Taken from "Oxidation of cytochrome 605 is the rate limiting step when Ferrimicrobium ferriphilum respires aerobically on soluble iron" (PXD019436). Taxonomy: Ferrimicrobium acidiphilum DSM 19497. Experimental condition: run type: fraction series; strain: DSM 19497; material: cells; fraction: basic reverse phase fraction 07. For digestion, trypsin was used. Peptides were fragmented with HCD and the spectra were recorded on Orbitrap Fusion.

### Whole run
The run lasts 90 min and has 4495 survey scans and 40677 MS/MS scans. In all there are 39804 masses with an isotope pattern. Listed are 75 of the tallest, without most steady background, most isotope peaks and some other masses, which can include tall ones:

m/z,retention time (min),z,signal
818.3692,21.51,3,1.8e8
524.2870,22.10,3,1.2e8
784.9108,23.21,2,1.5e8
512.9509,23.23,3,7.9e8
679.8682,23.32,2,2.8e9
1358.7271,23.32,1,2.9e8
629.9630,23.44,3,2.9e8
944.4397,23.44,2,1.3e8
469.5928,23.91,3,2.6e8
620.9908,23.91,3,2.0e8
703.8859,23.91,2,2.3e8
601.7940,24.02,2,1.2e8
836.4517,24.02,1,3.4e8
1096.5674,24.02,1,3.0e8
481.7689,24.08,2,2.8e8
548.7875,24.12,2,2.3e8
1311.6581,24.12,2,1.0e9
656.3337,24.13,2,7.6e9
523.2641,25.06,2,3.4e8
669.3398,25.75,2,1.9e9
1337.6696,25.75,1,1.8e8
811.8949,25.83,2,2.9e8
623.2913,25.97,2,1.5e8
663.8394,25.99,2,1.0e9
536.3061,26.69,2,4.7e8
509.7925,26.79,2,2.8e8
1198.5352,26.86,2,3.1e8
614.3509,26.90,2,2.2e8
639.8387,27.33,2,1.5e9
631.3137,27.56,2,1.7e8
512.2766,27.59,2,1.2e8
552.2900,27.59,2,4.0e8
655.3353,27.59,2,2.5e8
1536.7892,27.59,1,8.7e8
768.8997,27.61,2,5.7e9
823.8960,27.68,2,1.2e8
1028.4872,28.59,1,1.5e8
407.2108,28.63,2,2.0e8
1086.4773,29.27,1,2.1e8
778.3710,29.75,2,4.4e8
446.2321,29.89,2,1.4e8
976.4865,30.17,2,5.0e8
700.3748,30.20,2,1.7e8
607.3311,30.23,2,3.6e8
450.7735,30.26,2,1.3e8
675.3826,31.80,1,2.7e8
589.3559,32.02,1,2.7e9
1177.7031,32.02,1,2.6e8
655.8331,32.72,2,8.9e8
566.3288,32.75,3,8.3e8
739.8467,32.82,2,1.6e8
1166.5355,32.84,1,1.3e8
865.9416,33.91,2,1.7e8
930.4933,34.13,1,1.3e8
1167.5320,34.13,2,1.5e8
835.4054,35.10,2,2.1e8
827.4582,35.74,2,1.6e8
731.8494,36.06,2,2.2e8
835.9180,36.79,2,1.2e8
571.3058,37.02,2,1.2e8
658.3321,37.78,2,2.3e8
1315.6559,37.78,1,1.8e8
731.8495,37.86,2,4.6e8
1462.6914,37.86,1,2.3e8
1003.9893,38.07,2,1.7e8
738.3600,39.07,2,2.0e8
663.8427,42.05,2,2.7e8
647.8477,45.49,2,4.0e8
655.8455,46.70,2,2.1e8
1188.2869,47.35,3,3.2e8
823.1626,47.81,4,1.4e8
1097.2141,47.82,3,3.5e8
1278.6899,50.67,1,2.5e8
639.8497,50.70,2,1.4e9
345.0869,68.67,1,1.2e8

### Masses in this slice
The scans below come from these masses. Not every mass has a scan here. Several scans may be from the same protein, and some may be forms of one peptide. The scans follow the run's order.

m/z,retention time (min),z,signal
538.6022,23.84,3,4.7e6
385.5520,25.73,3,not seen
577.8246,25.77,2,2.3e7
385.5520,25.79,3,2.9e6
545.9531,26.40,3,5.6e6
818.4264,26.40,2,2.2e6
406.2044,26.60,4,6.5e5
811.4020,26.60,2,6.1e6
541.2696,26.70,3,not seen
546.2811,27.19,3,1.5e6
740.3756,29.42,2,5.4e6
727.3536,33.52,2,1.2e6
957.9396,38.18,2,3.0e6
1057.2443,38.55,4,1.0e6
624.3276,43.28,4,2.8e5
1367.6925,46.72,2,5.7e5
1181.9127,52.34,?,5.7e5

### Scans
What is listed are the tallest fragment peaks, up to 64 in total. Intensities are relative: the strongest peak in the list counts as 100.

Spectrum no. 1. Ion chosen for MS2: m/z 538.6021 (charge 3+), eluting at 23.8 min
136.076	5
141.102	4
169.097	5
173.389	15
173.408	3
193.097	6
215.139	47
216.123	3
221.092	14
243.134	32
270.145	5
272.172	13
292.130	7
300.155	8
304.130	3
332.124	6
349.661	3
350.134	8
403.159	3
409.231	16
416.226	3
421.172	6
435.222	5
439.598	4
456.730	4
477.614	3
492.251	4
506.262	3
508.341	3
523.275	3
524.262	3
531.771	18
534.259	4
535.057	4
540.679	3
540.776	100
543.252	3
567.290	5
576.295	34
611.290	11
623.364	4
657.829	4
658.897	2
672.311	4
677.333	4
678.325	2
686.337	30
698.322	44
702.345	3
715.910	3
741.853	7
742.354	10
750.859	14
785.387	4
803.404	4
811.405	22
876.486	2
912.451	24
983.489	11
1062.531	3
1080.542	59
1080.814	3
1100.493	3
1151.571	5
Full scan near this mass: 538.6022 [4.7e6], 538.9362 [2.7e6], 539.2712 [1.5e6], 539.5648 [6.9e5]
What each peak is:
m/z 136.076: Y immonium
m/z 141.102: internal-AP-CO
m/z 169.097: internal-AP
m/z 193.097: internal-GY-CO
m/z 215.139: a2
m/z 221.092: internal-GY
m/z 243.134: b2
m/z 270.145: internal-PAT
m/z 272.172: y2
m/z 292.130: internal-GYA
m/z 300.155: b3
m/z 332.124: internal-EGY-H2O
m/z 349.661: y6^2+
m/z 350.134: internal-EGY
m/z 409.231: y3
m/z 421.172: internal-EGYA
m/z 456.730: y8^2+
m/z 492.251: y9^2+
m/z 506.262: a5
m/z 524.262: y4
m/z 531.771: y10-H2O^2+
m/z 534.259: b5
m/z 540.776: y10^2+
m/z 567.290: y11-H2O^2+
m/z 576.295: y11^2+
m/z 611.290: y5
m/z 657.829: y12^2+
m/z 677.333: y13-H2O^2+
m/z 686.337: y13^2+
m/z 698.322: y6
m/z 702.345: b7
m/z 741.853: y14-H2O^2+
m/z 742.354: y14-H2O^2+ isotope
m/z 750.859: y14^2+
m/z 785.387: b8-H2O
m/z 811.405: y7
m/z 912.451: y8
m/z 983.489: y9
m/z 1062.531: y10-H2O
m/z 1080.542: y10
m/z 1151.571: y11
Peptide matches:
#1 IEGYAPATLSSDHPR - 99%

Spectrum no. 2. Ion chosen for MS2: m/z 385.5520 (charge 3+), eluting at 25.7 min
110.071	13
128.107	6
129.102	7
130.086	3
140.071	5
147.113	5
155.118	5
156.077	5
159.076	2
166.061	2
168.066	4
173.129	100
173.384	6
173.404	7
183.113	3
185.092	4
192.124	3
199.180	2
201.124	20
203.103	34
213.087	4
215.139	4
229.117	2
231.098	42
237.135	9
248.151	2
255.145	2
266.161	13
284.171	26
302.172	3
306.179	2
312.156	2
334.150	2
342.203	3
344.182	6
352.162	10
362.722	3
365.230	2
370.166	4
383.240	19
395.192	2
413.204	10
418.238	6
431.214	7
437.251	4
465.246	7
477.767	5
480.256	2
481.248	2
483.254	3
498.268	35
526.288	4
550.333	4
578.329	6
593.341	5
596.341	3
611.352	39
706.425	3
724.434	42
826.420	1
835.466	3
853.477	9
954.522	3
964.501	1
What each peak is:
m/z 110.071: H immonium
m/z 129.102: y1-H2O
m/z 130.086: y1-NH3
m/z 147.113: y1
m/z 173.129: a2
m/z 183.113: b2-H2O
m/z 192.124: y3^2+
m/z 201.124: b2
m/z 203.103: internal-TE-CO
m/z 213.087: internal-TE-H2O
m/z 229.117: internal-LD
m/z 231.098: internal-TE
m/z 237.135: internal-VH
m/z 266.161: y2-H2O
m/z 284.171: y2
m/z 302.172: b3
m/z 306.179: y5^2+
m/z 342.203: internal-ILD
m/z 344.182: internal-TEI
m/z 352.162: internal-DVH
m/z 362.722: y6^2+
m/z 365.230: y3-H2O
m/z 383.240: y3
m/z 413.204: b4-H2O
m/z 418.238: y7-H2O^2+
m/z 431.214: b4
m/z 465.246: internal-LDVH
m/z 477.767: y8^2+
m/z 480.256: y4-H2O
m/z 498.268: y4
m/z 526.288: b5-H2O
m/z 593.341: y5-H2O
m/z 611.352: y5
m/z 706.425: y6-H2O
m/z 724.434: y6
m/z 835.466: y7-H2O
m/z 853.477: y7
m/z 954.522: y8
Peptide matches:
#1 TVTEILDVHK - 99%

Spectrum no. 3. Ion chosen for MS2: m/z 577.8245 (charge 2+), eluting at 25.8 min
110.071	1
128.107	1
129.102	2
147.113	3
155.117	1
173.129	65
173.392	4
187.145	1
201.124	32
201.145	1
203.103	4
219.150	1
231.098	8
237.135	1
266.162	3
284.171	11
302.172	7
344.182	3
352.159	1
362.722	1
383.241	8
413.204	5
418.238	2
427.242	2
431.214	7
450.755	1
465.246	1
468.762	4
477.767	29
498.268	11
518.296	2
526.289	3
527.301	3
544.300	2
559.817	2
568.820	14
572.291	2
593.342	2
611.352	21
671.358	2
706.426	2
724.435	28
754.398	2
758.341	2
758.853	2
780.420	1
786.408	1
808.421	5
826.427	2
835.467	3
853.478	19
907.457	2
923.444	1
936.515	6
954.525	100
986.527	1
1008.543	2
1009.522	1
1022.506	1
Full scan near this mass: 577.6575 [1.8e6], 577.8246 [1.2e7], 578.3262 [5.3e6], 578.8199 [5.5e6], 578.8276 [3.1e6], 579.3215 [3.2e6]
The same neutral mass as scan 2, in a different charge state and at about the same time. Recurring here: scan 2's y3, y4, y5, y6, y6^2+, y7, y8 and y8^2+.
What each peak is:
m/z 110.071: H immonium
m/z 129.102: y1-H2O
m/z 147.113: y1
m/z 173.129: a2
m/z 201.124: b2
m/z 203.103: internal-TE-CO
m/z 231.098: internal-TE
m/z 237.135: internal-VH
m/z 266.162: y2-H2O
m/z 284.171: y2
m/z 302.172: b3
m/z 344.182: internal-TEI
m/z 352.159: internal-DVH
m/z 362.722: y6^2+
m/z 383.241: y3
m/z 413.204: b4-H2O
m/z 418.238: y7-H2O^2+
m/z 427.242: y7^2+
m/z 431.214: b4
m/z 465.246: internal-LDVH
m/z 468.762: y8-H2O^2+
m/z 477.767: y8^2+
m/z 498.268: y4
m/z 518.296: y9-H2O^2+
m/z 526.289: b5-H2O
m/z 527.301: y9^2+
m/z 544.300: b5
m/z 568.820: parent-H2O^2+
m/z 593.342: y5-H2O
m/z 611.352: y5
m/z 706.426: y6-H2O
m/z 724.435: y6
m/z 754.398: b7-H2O
m/z 835.467: y7-H2O
m/z 853.478: y7
m/z 936.515: y8-H2O
m/z 954.525: y8
m/z 1008.543: b9
Peptide matches:
#1 TVTEILDVHK - 99%

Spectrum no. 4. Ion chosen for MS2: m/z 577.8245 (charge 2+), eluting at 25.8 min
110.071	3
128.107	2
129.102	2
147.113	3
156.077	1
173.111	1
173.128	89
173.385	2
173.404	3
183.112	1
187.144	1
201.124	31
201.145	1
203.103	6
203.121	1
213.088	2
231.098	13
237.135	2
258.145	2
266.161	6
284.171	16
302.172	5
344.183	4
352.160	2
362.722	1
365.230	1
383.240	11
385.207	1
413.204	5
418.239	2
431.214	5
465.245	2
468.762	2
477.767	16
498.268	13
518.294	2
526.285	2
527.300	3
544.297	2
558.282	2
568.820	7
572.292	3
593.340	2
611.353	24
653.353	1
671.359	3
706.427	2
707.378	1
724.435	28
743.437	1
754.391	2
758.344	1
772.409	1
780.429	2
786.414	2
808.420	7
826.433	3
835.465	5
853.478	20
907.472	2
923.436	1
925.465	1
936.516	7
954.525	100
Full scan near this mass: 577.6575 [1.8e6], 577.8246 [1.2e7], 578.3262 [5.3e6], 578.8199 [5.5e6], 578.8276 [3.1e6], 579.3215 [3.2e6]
Same precursor as scan 3 and at about the same time. The peaks in common include scan 3's y4, y5, y6, y6^2+, y7, y8, y8^2+ and y9^2+.
What each peak is:
m/z 110.071: H immonium
m/z 129.102: y1-H2O
m/z 147.113: y1
m/z 173.128: a2
m/z 183.112: b2-H2O
m/z 201.124: b2
m/z 203.103: internal-TE-CO
m/z 213.088: internal-TE-H2O
m/z 231.098: internal-TE
m/z 237.135: internal-VH
m/z 266.161: y2-H2O
m/z 284.171: y2
m/z 302.172: b3
m/z 344.183: internal-TEI
m/z 352.160: internal-DVH
m/z 362.722: y6^2+
m/z 365.230: y3-H2O
m/z 383.240: y3
m/z 413.204: b4-H2O
m/z 418.239: y7-H2O^2+
m/z 431.214: b4
m/z 465.245: internal-LDVH
m/z 468.762: y8-H2O^2+
m/z 477.767: y8^2+
m/z 498.268: y4
m/z 518.294: y9-H2O^2+
m/z 526.285: b5-H2O
m/z 527.300: y9^2+
m/z 544.297: b5
m/z 568.820: parent-H2O^2+
m/z 593.340: y5-H2O
m/z 611.353: y5
m/z 706.427: y6-H2O
m/z 724.435: y6
m/z 754.391: b7-H2O
m/z 772.409: b7
m/z 835.465: y7-H2O
m/z 853.478: y7
m/z 936.516: y8-H2O
m/z 954.525: y8
Peptide matches:
#1 TVTEILDVHK - 99%

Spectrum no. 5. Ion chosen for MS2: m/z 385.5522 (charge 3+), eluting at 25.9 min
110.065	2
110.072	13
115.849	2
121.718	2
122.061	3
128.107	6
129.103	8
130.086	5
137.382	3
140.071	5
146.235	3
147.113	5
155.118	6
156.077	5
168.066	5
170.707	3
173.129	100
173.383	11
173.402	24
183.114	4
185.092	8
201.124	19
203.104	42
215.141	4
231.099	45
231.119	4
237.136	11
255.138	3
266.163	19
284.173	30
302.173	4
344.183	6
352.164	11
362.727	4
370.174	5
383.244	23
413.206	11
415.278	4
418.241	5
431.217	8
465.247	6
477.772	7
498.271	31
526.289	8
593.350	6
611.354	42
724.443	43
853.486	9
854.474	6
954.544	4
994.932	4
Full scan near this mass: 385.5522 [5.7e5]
Same neutral mass as scan 3, at another charge and at about the same time. The peaks in common include scan 3's y3, y4, y5, y6, y6^2+, y7, y8 and y8^2+.
What each peak is:
m/z 110.072: H immonium
m/z 129.103: y1-H2O
m/z 130.086: y1-NH3
m/z 147.113: y1
m/z 173.129: a2
m/z 183.114: b2-H2O
m/z 201.124: b2
m/z 203.104: internal-TE-CO
m/z 231.099: internal-TE
m/z 237.136: internal-VH
m/z 266.163: y2-H2O
m/z 284.173: y2
m/z 302.173: b3
m/z 344.183: internal-TEI
m/z 352.164: internal-DVH
m/z 362.727: y6^2+
m/z 383.244: y3
m/z 413.206: b4-H2O
m/z 418.241: y7-H2O^2+
m/z 431.217: b4
m/z 465.247: internal-LDVH
m/z 477.772: y8^2+
m/z 498.271: y4
m/z 526.289: b5-H2O
m/z 593.350: y5-H2O
m/z 611.354: y5
m/z 724.443: y6
m/z 853.486: y7
m/z 954.544: y8
Peptide matches:
#1 TVTEILDVHK - 99%

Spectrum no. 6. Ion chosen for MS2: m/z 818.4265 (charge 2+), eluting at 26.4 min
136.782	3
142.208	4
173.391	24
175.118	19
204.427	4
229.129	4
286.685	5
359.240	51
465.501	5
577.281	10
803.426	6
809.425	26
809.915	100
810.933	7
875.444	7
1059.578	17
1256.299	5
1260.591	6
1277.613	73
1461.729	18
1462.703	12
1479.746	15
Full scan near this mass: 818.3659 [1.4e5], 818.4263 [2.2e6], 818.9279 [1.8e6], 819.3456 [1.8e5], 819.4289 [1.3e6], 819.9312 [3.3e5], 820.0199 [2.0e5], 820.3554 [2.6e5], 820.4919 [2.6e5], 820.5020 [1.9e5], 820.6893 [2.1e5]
What each peak is:
m/z 175.118: y1
m/z 229.129: y2-NH3
m/z 359.240: y3
m/z 577.281: b4
m/z 809.425: parent-H2O^2+
m/z 809.915: parent-NH3^2+
m/z 875.444: b7
m/z 1059.578: y10
m/z 1260.591: b11-NH3
m/z 1277.613: b11
m/z 1461.729: b13
m/z 1462.703: y13-NH3
m/z 1479.746: y13
Peptide matches:
#1 RYQEGIQSSIDLAR - 90%

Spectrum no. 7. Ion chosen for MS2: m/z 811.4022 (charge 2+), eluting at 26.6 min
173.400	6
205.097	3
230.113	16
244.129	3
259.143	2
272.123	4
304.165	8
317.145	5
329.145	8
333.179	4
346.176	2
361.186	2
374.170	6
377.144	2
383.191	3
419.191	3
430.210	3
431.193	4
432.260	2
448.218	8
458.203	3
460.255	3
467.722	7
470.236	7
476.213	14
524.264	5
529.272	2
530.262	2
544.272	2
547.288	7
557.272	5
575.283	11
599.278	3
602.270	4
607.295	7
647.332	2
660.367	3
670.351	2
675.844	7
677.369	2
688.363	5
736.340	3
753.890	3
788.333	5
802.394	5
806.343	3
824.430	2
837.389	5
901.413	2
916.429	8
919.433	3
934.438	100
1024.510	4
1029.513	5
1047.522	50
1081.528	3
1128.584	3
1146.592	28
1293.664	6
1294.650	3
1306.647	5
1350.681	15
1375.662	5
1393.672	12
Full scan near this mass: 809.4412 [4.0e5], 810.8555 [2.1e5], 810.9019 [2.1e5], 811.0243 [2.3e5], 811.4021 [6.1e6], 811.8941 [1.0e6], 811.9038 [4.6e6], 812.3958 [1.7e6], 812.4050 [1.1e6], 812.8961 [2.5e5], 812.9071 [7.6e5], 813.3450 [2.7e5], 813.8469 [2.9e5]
What each peak is:
m/z 205.097: internal-GF
m/z 244.129: a3
m/z 272.123: b3
m/z 304.165: internal-VGF
m/z 329.145: b4
m/z 333.179: y3
m/z 361.186: internal-GVGF
m/z 419.191: y7^2+
m/z 448.218: a5
m/z 458.203: b5-H2O
m/z 467.722: y8^2+
m/z 470.236: y4
m/z 476.213: b5
m/z 524.264: y9^2+
m/z 547.288: a6
m/z 557.272: b6-H2O
m/z 575.283: b6
m/z 602.270: internal-PTEHH
m/z 607.295: y5
m/z 647.332: y11^2+
m/z 660.367: a7
m/z 670.351: b7-H2O
m/z 675.844: y12^2+
m/z 688.363: b7
m/z 736.340: y6
m/z 753.890: y14^2+
m/z 802.394: parent-H2O^2+
m/z 837.389: y7
m/z 916.429: y8-H2O
m/z 934.438: y8
m/z 1029.513: y9-H2O
m/z 1047.522: y9
m/z 1128.584: y10-H2O
m/z 1146.592: y10
m/z 1293.664: y11
m/z 1350.681: y12
Peptide matches:
#1 DGVGFVLPTEHHGEK - 99%

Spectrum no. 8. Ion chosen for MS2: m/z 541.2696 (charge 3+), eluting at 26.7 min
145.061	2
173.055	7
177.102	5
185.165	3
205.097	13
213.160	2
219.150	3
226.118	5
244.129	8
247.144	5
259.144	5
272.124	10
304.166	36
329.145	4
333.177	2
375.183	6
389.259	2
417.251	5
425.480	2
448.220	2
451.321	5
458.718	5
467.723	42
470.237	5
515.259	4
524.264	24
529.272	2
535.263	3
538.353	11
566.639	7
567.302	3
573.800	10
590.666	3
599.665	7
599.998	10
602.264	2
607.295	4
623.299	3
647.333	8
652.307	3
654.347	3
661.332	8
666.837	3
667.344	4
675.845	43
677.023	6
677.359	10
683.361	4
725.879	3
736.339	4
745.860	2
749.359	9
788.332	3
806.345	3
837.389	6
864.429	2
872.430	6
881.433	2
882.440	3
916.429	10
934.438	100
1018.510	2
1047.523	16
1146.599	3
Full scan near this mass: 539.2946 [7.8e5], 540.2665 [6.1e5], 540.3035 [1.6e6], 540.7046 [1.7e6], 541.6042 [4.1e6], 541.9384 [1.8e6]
Same neutral mass as scan 7, at another charge and at about the same time. The peaks in common include scan 7's y7, y8, y8^2+, y9, y9^2+, y10, y11^2+ and y12^2+.
What each peak is:
m/z 145.061: a2
m/z 173.055: b2
m/z 177.102: internal-GF-CO
m/z 185.165: internal-VL-CO
m/z 205.097: internal-GF
m/z 213.160: internal-VL
m/z 219.150: internal-FV-CO
m/z 244.129: a3
m/z 247.144: internal-FV
m/z 272.124: b3
m/z 304.166: internal-VGF
m/z 329.145: b4
m/z 333.177: y3
m/z 417.251: internal-GFVL
m/z 458.718: y8-H2O^2+
m/z 467.723: y8^2+
m/z 470.237: y4
m/z 515.259: y9-H2O^2+
m/z 524.264: y9^2+
m/z 535.263: parent-H2O^3+
m/z 573.800: y10^2+
m/z 607.295: y5
m/z 647.333: y11^2+
m/z 666.837: y12-H2O^2+
m/z 667.344: y12-H2O^2+ isotope
m/z 675.845: y12^2+
m/z 736.339: y6
m/z 837.389: y7
m/z 916.429: y8-H2O
m/z 934.438: y8
m/z 1047.523: y9
m/z 1146.599: y10
Peptide matches:
#1 DGVGFVLPTEHHGEK - 99%

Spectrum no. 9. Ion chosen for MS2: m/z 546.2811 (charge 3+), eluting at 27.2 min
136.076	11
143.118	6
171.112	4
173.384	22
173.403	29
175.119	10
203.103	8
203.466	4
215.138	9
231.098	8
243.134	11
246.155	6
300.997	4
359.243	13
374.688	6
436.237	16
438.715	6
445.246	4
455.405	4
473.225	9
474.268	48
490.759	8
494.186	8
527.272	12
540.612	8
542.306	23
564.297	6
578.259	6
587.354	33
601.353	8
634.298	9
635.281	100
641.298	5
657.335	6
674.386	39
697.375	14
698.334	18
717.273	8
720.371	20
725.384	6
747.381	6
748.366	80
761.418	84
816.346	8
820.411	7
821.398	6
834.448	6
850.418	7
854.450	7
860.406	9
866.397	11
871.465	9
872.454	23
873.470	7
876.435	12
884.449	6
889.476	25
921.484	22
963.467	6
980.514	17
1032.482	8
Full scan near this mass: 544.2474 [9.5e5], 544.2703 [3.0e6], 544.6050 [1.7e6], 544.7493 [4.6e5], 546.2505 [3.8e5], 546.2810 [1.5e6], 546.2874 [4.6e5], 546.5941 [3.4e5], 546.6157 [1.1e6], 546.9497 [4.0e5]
Relative to scan 6, the neutral mass is about 0.98 Da heavier. Shared peaks include that scan's y1 and y3. Shifted by that mass: scan 6's b4 to 578.259, b7 to 876.435.
What each peak is:
m/z 136.076: Y immonium
m/z 143.118: internal-GI-CO
m/z 171.112: internal-GI
m/z 175.119: y1
m/z 246.155: y2
m/z 359.243: y3
m/z 374.688: b6^2+
m/z 436.237: y8-H2O^2+
m/z 438.715: b7^2+
m/z 445.246: y8^2+
m/z 473.225: b8-H2O^2+
m/z 474.268: y4
m/z 540.612: parent-NH3^3+
m/z 578.259: b4
m/z 587.354: y5
m/z 635.281: b5
m/z 674.386: y6
m/z 720.371: a6
m/z 748.366: b6
m/z 761.418: y7
m/z 871.465: y8-H2O
m/z 872.454: y8-NH3
m/z 876.435: b7
m/z 889.476: y8
m/z 963.467: b8
m/z 1032.482: b9-H2O
Peptide matches:
#1 RYQ(+0.98)EGIQSSIDLAR - 95%

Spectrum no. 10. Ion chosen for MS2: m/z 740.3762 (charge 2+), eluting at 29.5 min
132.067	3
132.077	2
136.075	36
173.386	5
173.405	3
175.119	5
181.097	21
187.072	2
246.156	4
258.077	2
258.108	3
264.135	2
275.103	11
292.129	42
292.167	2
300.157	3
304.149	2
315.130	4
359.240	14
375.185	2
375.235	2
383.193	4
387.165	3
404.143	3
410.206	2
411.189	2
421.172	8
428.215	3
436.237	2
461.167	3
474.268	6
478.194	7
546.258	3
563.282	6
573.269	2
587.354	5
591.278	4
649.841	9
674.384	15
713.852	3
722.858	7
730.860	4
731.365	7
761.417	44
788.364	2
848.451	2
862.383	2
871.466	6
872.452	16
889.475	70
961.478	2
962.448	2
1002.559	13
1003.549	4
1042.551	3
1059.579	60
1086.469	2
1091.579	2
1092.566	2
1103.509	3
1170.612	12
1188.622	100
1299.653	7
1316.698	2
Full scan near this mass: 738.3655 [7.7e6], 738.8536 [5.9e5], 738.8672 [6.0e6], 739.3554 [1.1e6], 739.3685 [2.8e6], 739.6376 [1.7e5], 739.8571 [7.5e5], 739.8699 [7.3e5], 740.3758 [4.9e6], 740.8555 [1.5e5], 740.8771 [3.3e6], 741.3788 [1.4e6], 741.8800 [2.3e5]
Compared with scan 6, this peptide measures about 156.10 Da lighter. Shared peaks include that scan's y1, y3 and y10. Shifted by that mass: that scan's b4 to 421.172 (b3 here).
What each peak is:
m/z 136.075: Y immonium
m/z 175.119: y1
m/z 187.072: internal-EG
m/z 246.156: y2
m/z 258.108: internal-QE
m/z 264.135: a2
m/z 275.103: b2-NH3
m/z 292.129: b2
m/z 300.157: internal-EGI
m/z 315.130: internal-QEG
m/z 359.240: y3
m/z 404.143: b3-NH3
m/z 421.172: b3
m/z 428.215: internal-QEGI
m/z 436.237: y8-H2O^2+
m/z 461.167: b4-NH3
m/z 474.268: y4
m/z 478.194: b4
m/z 563.282: a5
m/z 573.269: b5-H2O
m/z 587.354: y5
m/z 591.278: b5
m/z 649.841: y12-H2O^2+
m/z 674.384: y6
m/z 731.365: parent-H2O^2+
m/z 761.417: y7
m/z 788.364: b7-H2O
m/z 871.466: y8-H2O
m/z 872.452: y8-NH3
m/z 889.475: y8
m/z 1002.559: y9
m/z 1042.551: y10-NH3
m/z 1059.579: y10
m/z 1103.509: b10-H2O
m/z 1170.612: y11-H2O
m/z 1188.622: y11
m/z 1299.653: y12-NH3
Peptide matches:
#1 YQEGIQSSIDLAR - 99%

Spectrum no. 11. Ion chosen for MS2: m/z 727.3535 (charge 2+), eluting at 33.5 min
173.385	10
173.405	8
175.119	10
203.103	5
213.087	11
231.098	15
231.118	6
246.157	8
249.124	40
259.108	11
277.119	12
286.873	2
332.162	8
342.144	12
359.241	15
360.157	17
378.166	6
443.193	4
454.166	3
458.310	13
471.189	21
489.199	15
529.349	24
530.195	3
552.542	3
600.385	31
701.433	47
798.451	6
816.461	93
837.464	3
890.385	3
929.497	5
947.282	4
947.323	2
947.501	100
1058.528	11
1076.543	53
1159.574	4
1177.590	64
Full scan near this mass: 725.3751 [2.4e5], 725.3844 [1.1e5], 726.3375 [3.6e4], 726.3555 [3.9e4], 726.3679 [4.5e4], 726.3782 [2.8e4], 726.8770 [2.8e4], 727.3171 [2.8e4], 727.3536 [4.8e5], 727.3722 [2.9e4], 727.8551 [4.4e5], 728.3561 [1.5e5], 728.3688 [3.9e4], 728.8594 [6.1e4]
What each peak is:
m/z 175.119: y1
m/z 203.103: internal-TE-CO
m/z 213.087: internal-TE-H2O
m/z 231.098: internal-TE
m/z 246.157: y2
m/z 249.124: a2
m/z 259.108: b2-H2O
m/z 277.119: b2
m/z 359.241: y3
m/z 360.157: b3-H2O
m/z 378.166: b3
m/z 458.310: y4
m/z 489.199: b4-H2O
m/z 529.349: y5
m/z 600.385: y6
m/z 701.433: y7
m/z 798.451: y8-H2O
m/z 816.461: y8
m/z 929.497: y9-H2O
m/z 947.501: y9
m/z 1058.528: y10-H2O
m/z 1076.543: y10
m/z 1159.574: y11-H2O
m/z 1177.590: y11
Peptide matches:
#1 EFTEMDTAAVLAR - 99%

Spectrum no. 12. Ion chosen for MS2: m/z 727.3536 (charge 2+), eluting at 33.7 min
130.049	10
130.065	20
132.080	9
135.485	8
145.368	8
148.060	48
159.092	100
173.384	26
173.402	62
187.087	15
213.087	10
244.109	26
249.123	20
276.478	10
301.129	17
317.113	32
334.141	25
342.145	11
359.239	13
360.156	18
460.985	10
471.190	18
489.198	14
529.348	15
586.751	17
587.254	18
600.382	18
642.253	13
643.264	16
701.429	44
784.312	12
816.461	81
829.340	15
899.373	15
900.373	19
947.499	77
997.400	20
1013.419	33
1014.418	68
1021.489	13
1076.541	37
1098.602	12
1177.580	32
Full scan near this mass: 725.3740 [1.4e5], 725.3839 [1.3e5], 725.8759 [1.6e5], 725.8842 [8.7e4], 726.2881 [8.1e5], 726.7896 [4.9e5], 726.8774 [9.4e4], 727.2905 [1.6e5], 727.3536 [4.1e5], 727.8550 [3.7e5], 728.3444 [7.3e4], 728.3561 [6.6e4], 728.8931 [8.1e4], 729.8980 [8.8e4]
The same precursor as scan 11 and at about the same time. Shared peaks include that scan's y3, y5, y6, y7, y8, y9, y10 and y11.
What each peak is:
m/z 249.123: a2
m/z 359.239: y3
m/z 360.156: b3-H2O
m/z 489.198: b4-H2O
m/z 529.348: y5
m/z 600.382: y6
m/z 701.429: y7
m/z 816.461: y8
m/z 947.499: y9
m/z 1076.541: y10
m/z 1177.580: y11
Peptide matches:
#1 EFTEMDTAAVLAR - 99%

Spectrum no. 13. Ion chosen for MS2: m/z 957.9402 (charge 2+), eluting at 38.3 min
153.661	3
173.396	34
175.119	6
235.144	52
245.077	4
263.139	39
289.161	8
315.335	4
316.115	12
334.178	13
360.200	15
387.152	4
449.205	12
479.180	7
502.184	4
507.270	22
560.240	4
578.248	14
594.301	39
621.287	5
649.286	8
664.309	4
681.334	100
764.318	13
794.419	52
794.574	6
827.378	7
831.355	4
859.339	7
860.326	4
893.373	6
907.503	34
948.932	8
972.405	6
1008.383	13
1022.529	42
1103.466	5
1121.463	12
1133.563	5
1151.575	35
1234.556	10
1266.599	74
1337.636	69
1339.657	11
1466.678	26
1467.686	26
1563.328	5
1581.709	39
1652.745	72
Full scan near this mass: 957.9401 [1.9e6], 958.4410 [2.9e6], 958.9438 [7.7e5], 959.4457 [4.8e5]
What each peak is:
m/z 175.119: y1
m/z 235.144: a2
m/z 245.077: internal-DE
m/z 263.139: b2
m/z 289.161: y2
m/z 316.115: internal-ADE
m/z 334.178: b3
m/z 360.200: y3
m/z 387.152: internal-ADEA
m/z 449.205: b4
m/z 507.270: y4
m/z 560.240: b5-H2O
m/z 578.248: b5
m/z 594.301: y5
m/z 621.287: a6
m/z 649.286: b6
m/z 664.309: y6-NH3
m/z 681.334: y6
m/z 764.318: b7
m/z 794.419: y7
m/z 907.503: y8
m/z 948.932: parent-H2O^2+
m/z 1008.383: b9
m/z 1022.529: y9
m/z 1103.466: b10-H2O
m/z 1121.463: b10
m/z 1133.563: y10-H2O
m/z 1151.575: y10
m/z 1234.556: b11
m/z 1266.599: y11
m/z 1337.636: y12
m/z 1466.678: y13
m/z 1467.686: y13 isotope
m/z 1581.709: y14
m/z 1652.745: y15
Peptide matches:
#1 YVADEADEDLLSSFANR - 99%

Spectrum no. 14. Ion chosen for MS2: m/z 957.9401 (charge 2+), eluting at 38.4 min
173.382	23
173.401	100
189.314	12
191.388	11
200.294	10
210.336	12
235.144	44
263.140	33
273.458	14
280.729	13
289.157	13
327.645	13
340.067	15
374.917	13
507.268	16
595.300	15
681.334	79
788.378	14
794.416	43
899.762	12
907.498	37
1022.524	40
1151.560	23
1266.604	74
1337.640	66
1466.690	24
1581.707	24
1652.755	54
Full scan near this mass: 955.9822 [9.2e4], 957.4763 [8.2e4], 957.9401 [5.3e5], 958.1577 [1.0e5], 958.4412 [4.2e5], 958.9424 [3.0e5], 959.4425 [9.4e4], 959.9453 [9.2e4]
Same precursor as scan 13 and at about the same time. The peaks in common include that scan's y8, y9, y10, y11, y12, y13, y14 and y15.
What each peak is:
m/z 235.144: a2
m/z 263.140: b2
m/z 289.157: y2
m/z 507.268: y4
m/z 681.334: y6
m/z 794.416: y7
m/z 907.498: y8
m/z 1022.524: y9
m/z 1151.560: y10
m/z 1266.604: y11
m/z 1337.640: y12
m/z 1466.690: y13
m/z 1581.707: y14
m/z 1652.755: y15
Peptide matches:
#1 YVADEADEDLLSSFANR - 99%

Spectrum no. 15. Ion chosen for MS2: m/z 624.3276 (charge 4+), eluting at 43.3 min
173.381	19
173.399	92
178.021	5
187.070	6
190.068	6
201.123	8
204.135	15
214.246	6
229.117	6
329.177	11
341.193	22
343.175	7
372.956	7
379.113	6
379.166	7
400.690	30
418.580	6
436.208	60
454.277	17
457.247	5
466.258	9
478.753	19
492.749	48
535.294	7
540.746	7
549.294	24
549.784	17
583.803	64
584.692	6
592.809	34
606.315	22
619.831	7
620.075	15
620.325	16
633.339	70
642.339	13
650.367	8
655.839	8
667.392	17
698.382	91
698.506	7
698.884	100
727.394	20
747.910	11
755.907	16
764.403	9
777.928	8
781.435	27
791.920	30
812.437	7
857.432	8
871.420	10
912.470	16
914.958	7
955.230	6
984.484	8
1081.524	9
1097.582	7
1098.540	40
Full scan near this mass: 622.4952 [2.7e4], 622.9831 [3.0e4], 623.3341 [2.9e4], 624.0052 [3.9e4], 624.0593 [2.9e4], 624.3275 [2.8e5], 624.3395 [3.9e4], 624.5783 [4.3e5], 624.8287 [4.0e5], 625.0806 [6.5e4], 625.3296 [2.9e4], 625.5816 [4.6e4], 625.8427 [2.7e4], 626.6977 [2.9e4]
What each peak is:
m/z 187.070: internal-DA
m/z 201.123: internal-IS
m/z 204.135: y2
m/z 229.117: b5^3+
m/z 341.193: y3
m/z 343.175: b5^2+
m/z 400.690: b6^2+
m/z 436.208: b7^2+
m/z 454.277: y4
m/z 466.258: b12^3+
m/z 492.749: b8^2+
m/z 549.294: b9^2+
m/z 583.803: b10-H2O^2+
m/z 592.809: b10^2+
m/z 606.315: y11^2+
m/z 619.831: parent-H2O^4+
m/z 620.075: parent-NH3^4+
m/z 620.325: parent-NH3^4+ isotope
m/z 633.339: b11-H2O^2+
m/z 642.339: b11^2+
m/z 650.367: y6-NH3
m/z 655.839: y12^2+
m/z 667.392: y6
m/z 698.884: b12^2+
m/z 727.394: b13^2+
m/z 755.907: y14^2+
m/z 764.403: b20^3+
m/z 781.435: y7
m/z 791.920: b14^2+
m/z 812.437: y15^2+
m/z 857.432: b15^2+
m/z 871.420: b7
m/z 912.470: y8
m/z 984.484: b8
m/z 1081.524: y10-NH3
m/z 1097.582: b9
m/z 1098.540: y10
Peptide matches:
#1 IRDYHDAIISVLGEMNNVIHGK - 99%

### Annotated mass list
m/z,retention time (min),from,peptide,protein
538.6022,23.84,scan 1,IEGYAPATLSSDHPR,ddc
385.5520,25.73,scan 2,TVTEILDVHK,ATPase family associated with various cellular activities (AAA) (A0A0D8FXS8)
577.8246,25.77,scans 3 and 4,TVTEILDVHK,ATPase family associated with various cellular activities (AAA) (A0A0D8FXS8)
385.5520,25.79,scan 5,TVTEILDVHK,ATPase family associated with various cellular activities (AAA) (A0A0D8FXS8)
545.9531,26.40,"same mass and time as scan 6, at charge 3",RYQEGIQSSIDLAR,ddc
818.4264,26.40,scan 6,RYQEGIQSSIDLAR,ddc
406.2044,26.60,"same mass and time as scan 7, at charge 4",DGVGFVLPTEHHGEK,ddc
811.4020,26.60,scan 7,DGVGFVLPTEHHGEK,ddc
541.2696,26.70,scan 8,DGVGFVLPTEHHGEK,ddc
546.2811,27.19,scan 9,RYQ(+0.98)EGIQSSIDLAR,ddc
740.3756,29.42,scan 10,YQEGIQSSIDLAR,ddc
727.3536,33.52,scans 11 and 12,EFTEMDTAAVLAR,kdpD2
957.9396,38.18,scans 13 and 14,YVADEADEDLLSSFANR,kdpD2
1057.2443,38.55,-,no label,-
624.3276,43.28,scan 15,IRDYHDAIISVLGEMNNVIHGK,ATPase family associated with various cellular activities (AAA) (A0A0D8FXS8)
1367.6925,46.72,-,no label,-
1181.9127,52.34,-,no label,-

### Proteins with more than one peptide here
- Scans 1, 6, 7, 8, 9 and 10: 4 peptides of L-2,4-diaminobutyrate decarboxylase (ddc, A0A0D8FQK6). These scans cover residues 62-76, 356-369 and 414-428 of its 458 residues.
- Scans 2, 3, 4, 5 and 15: 2 peptides of ATPase family associated with various cellular activities (AAA) (FEAC_03280, A0A0D8FXS8). These scans cover residues 5-26 and 200-209 of its 325 residues.
- Scans 11, 12, 13 and 14: 2 peptides of Sensor protein KdpD (kdpD2, A0A0D8FTI1). These scans cover residues 79-91 and 216-232 of its 380 residues.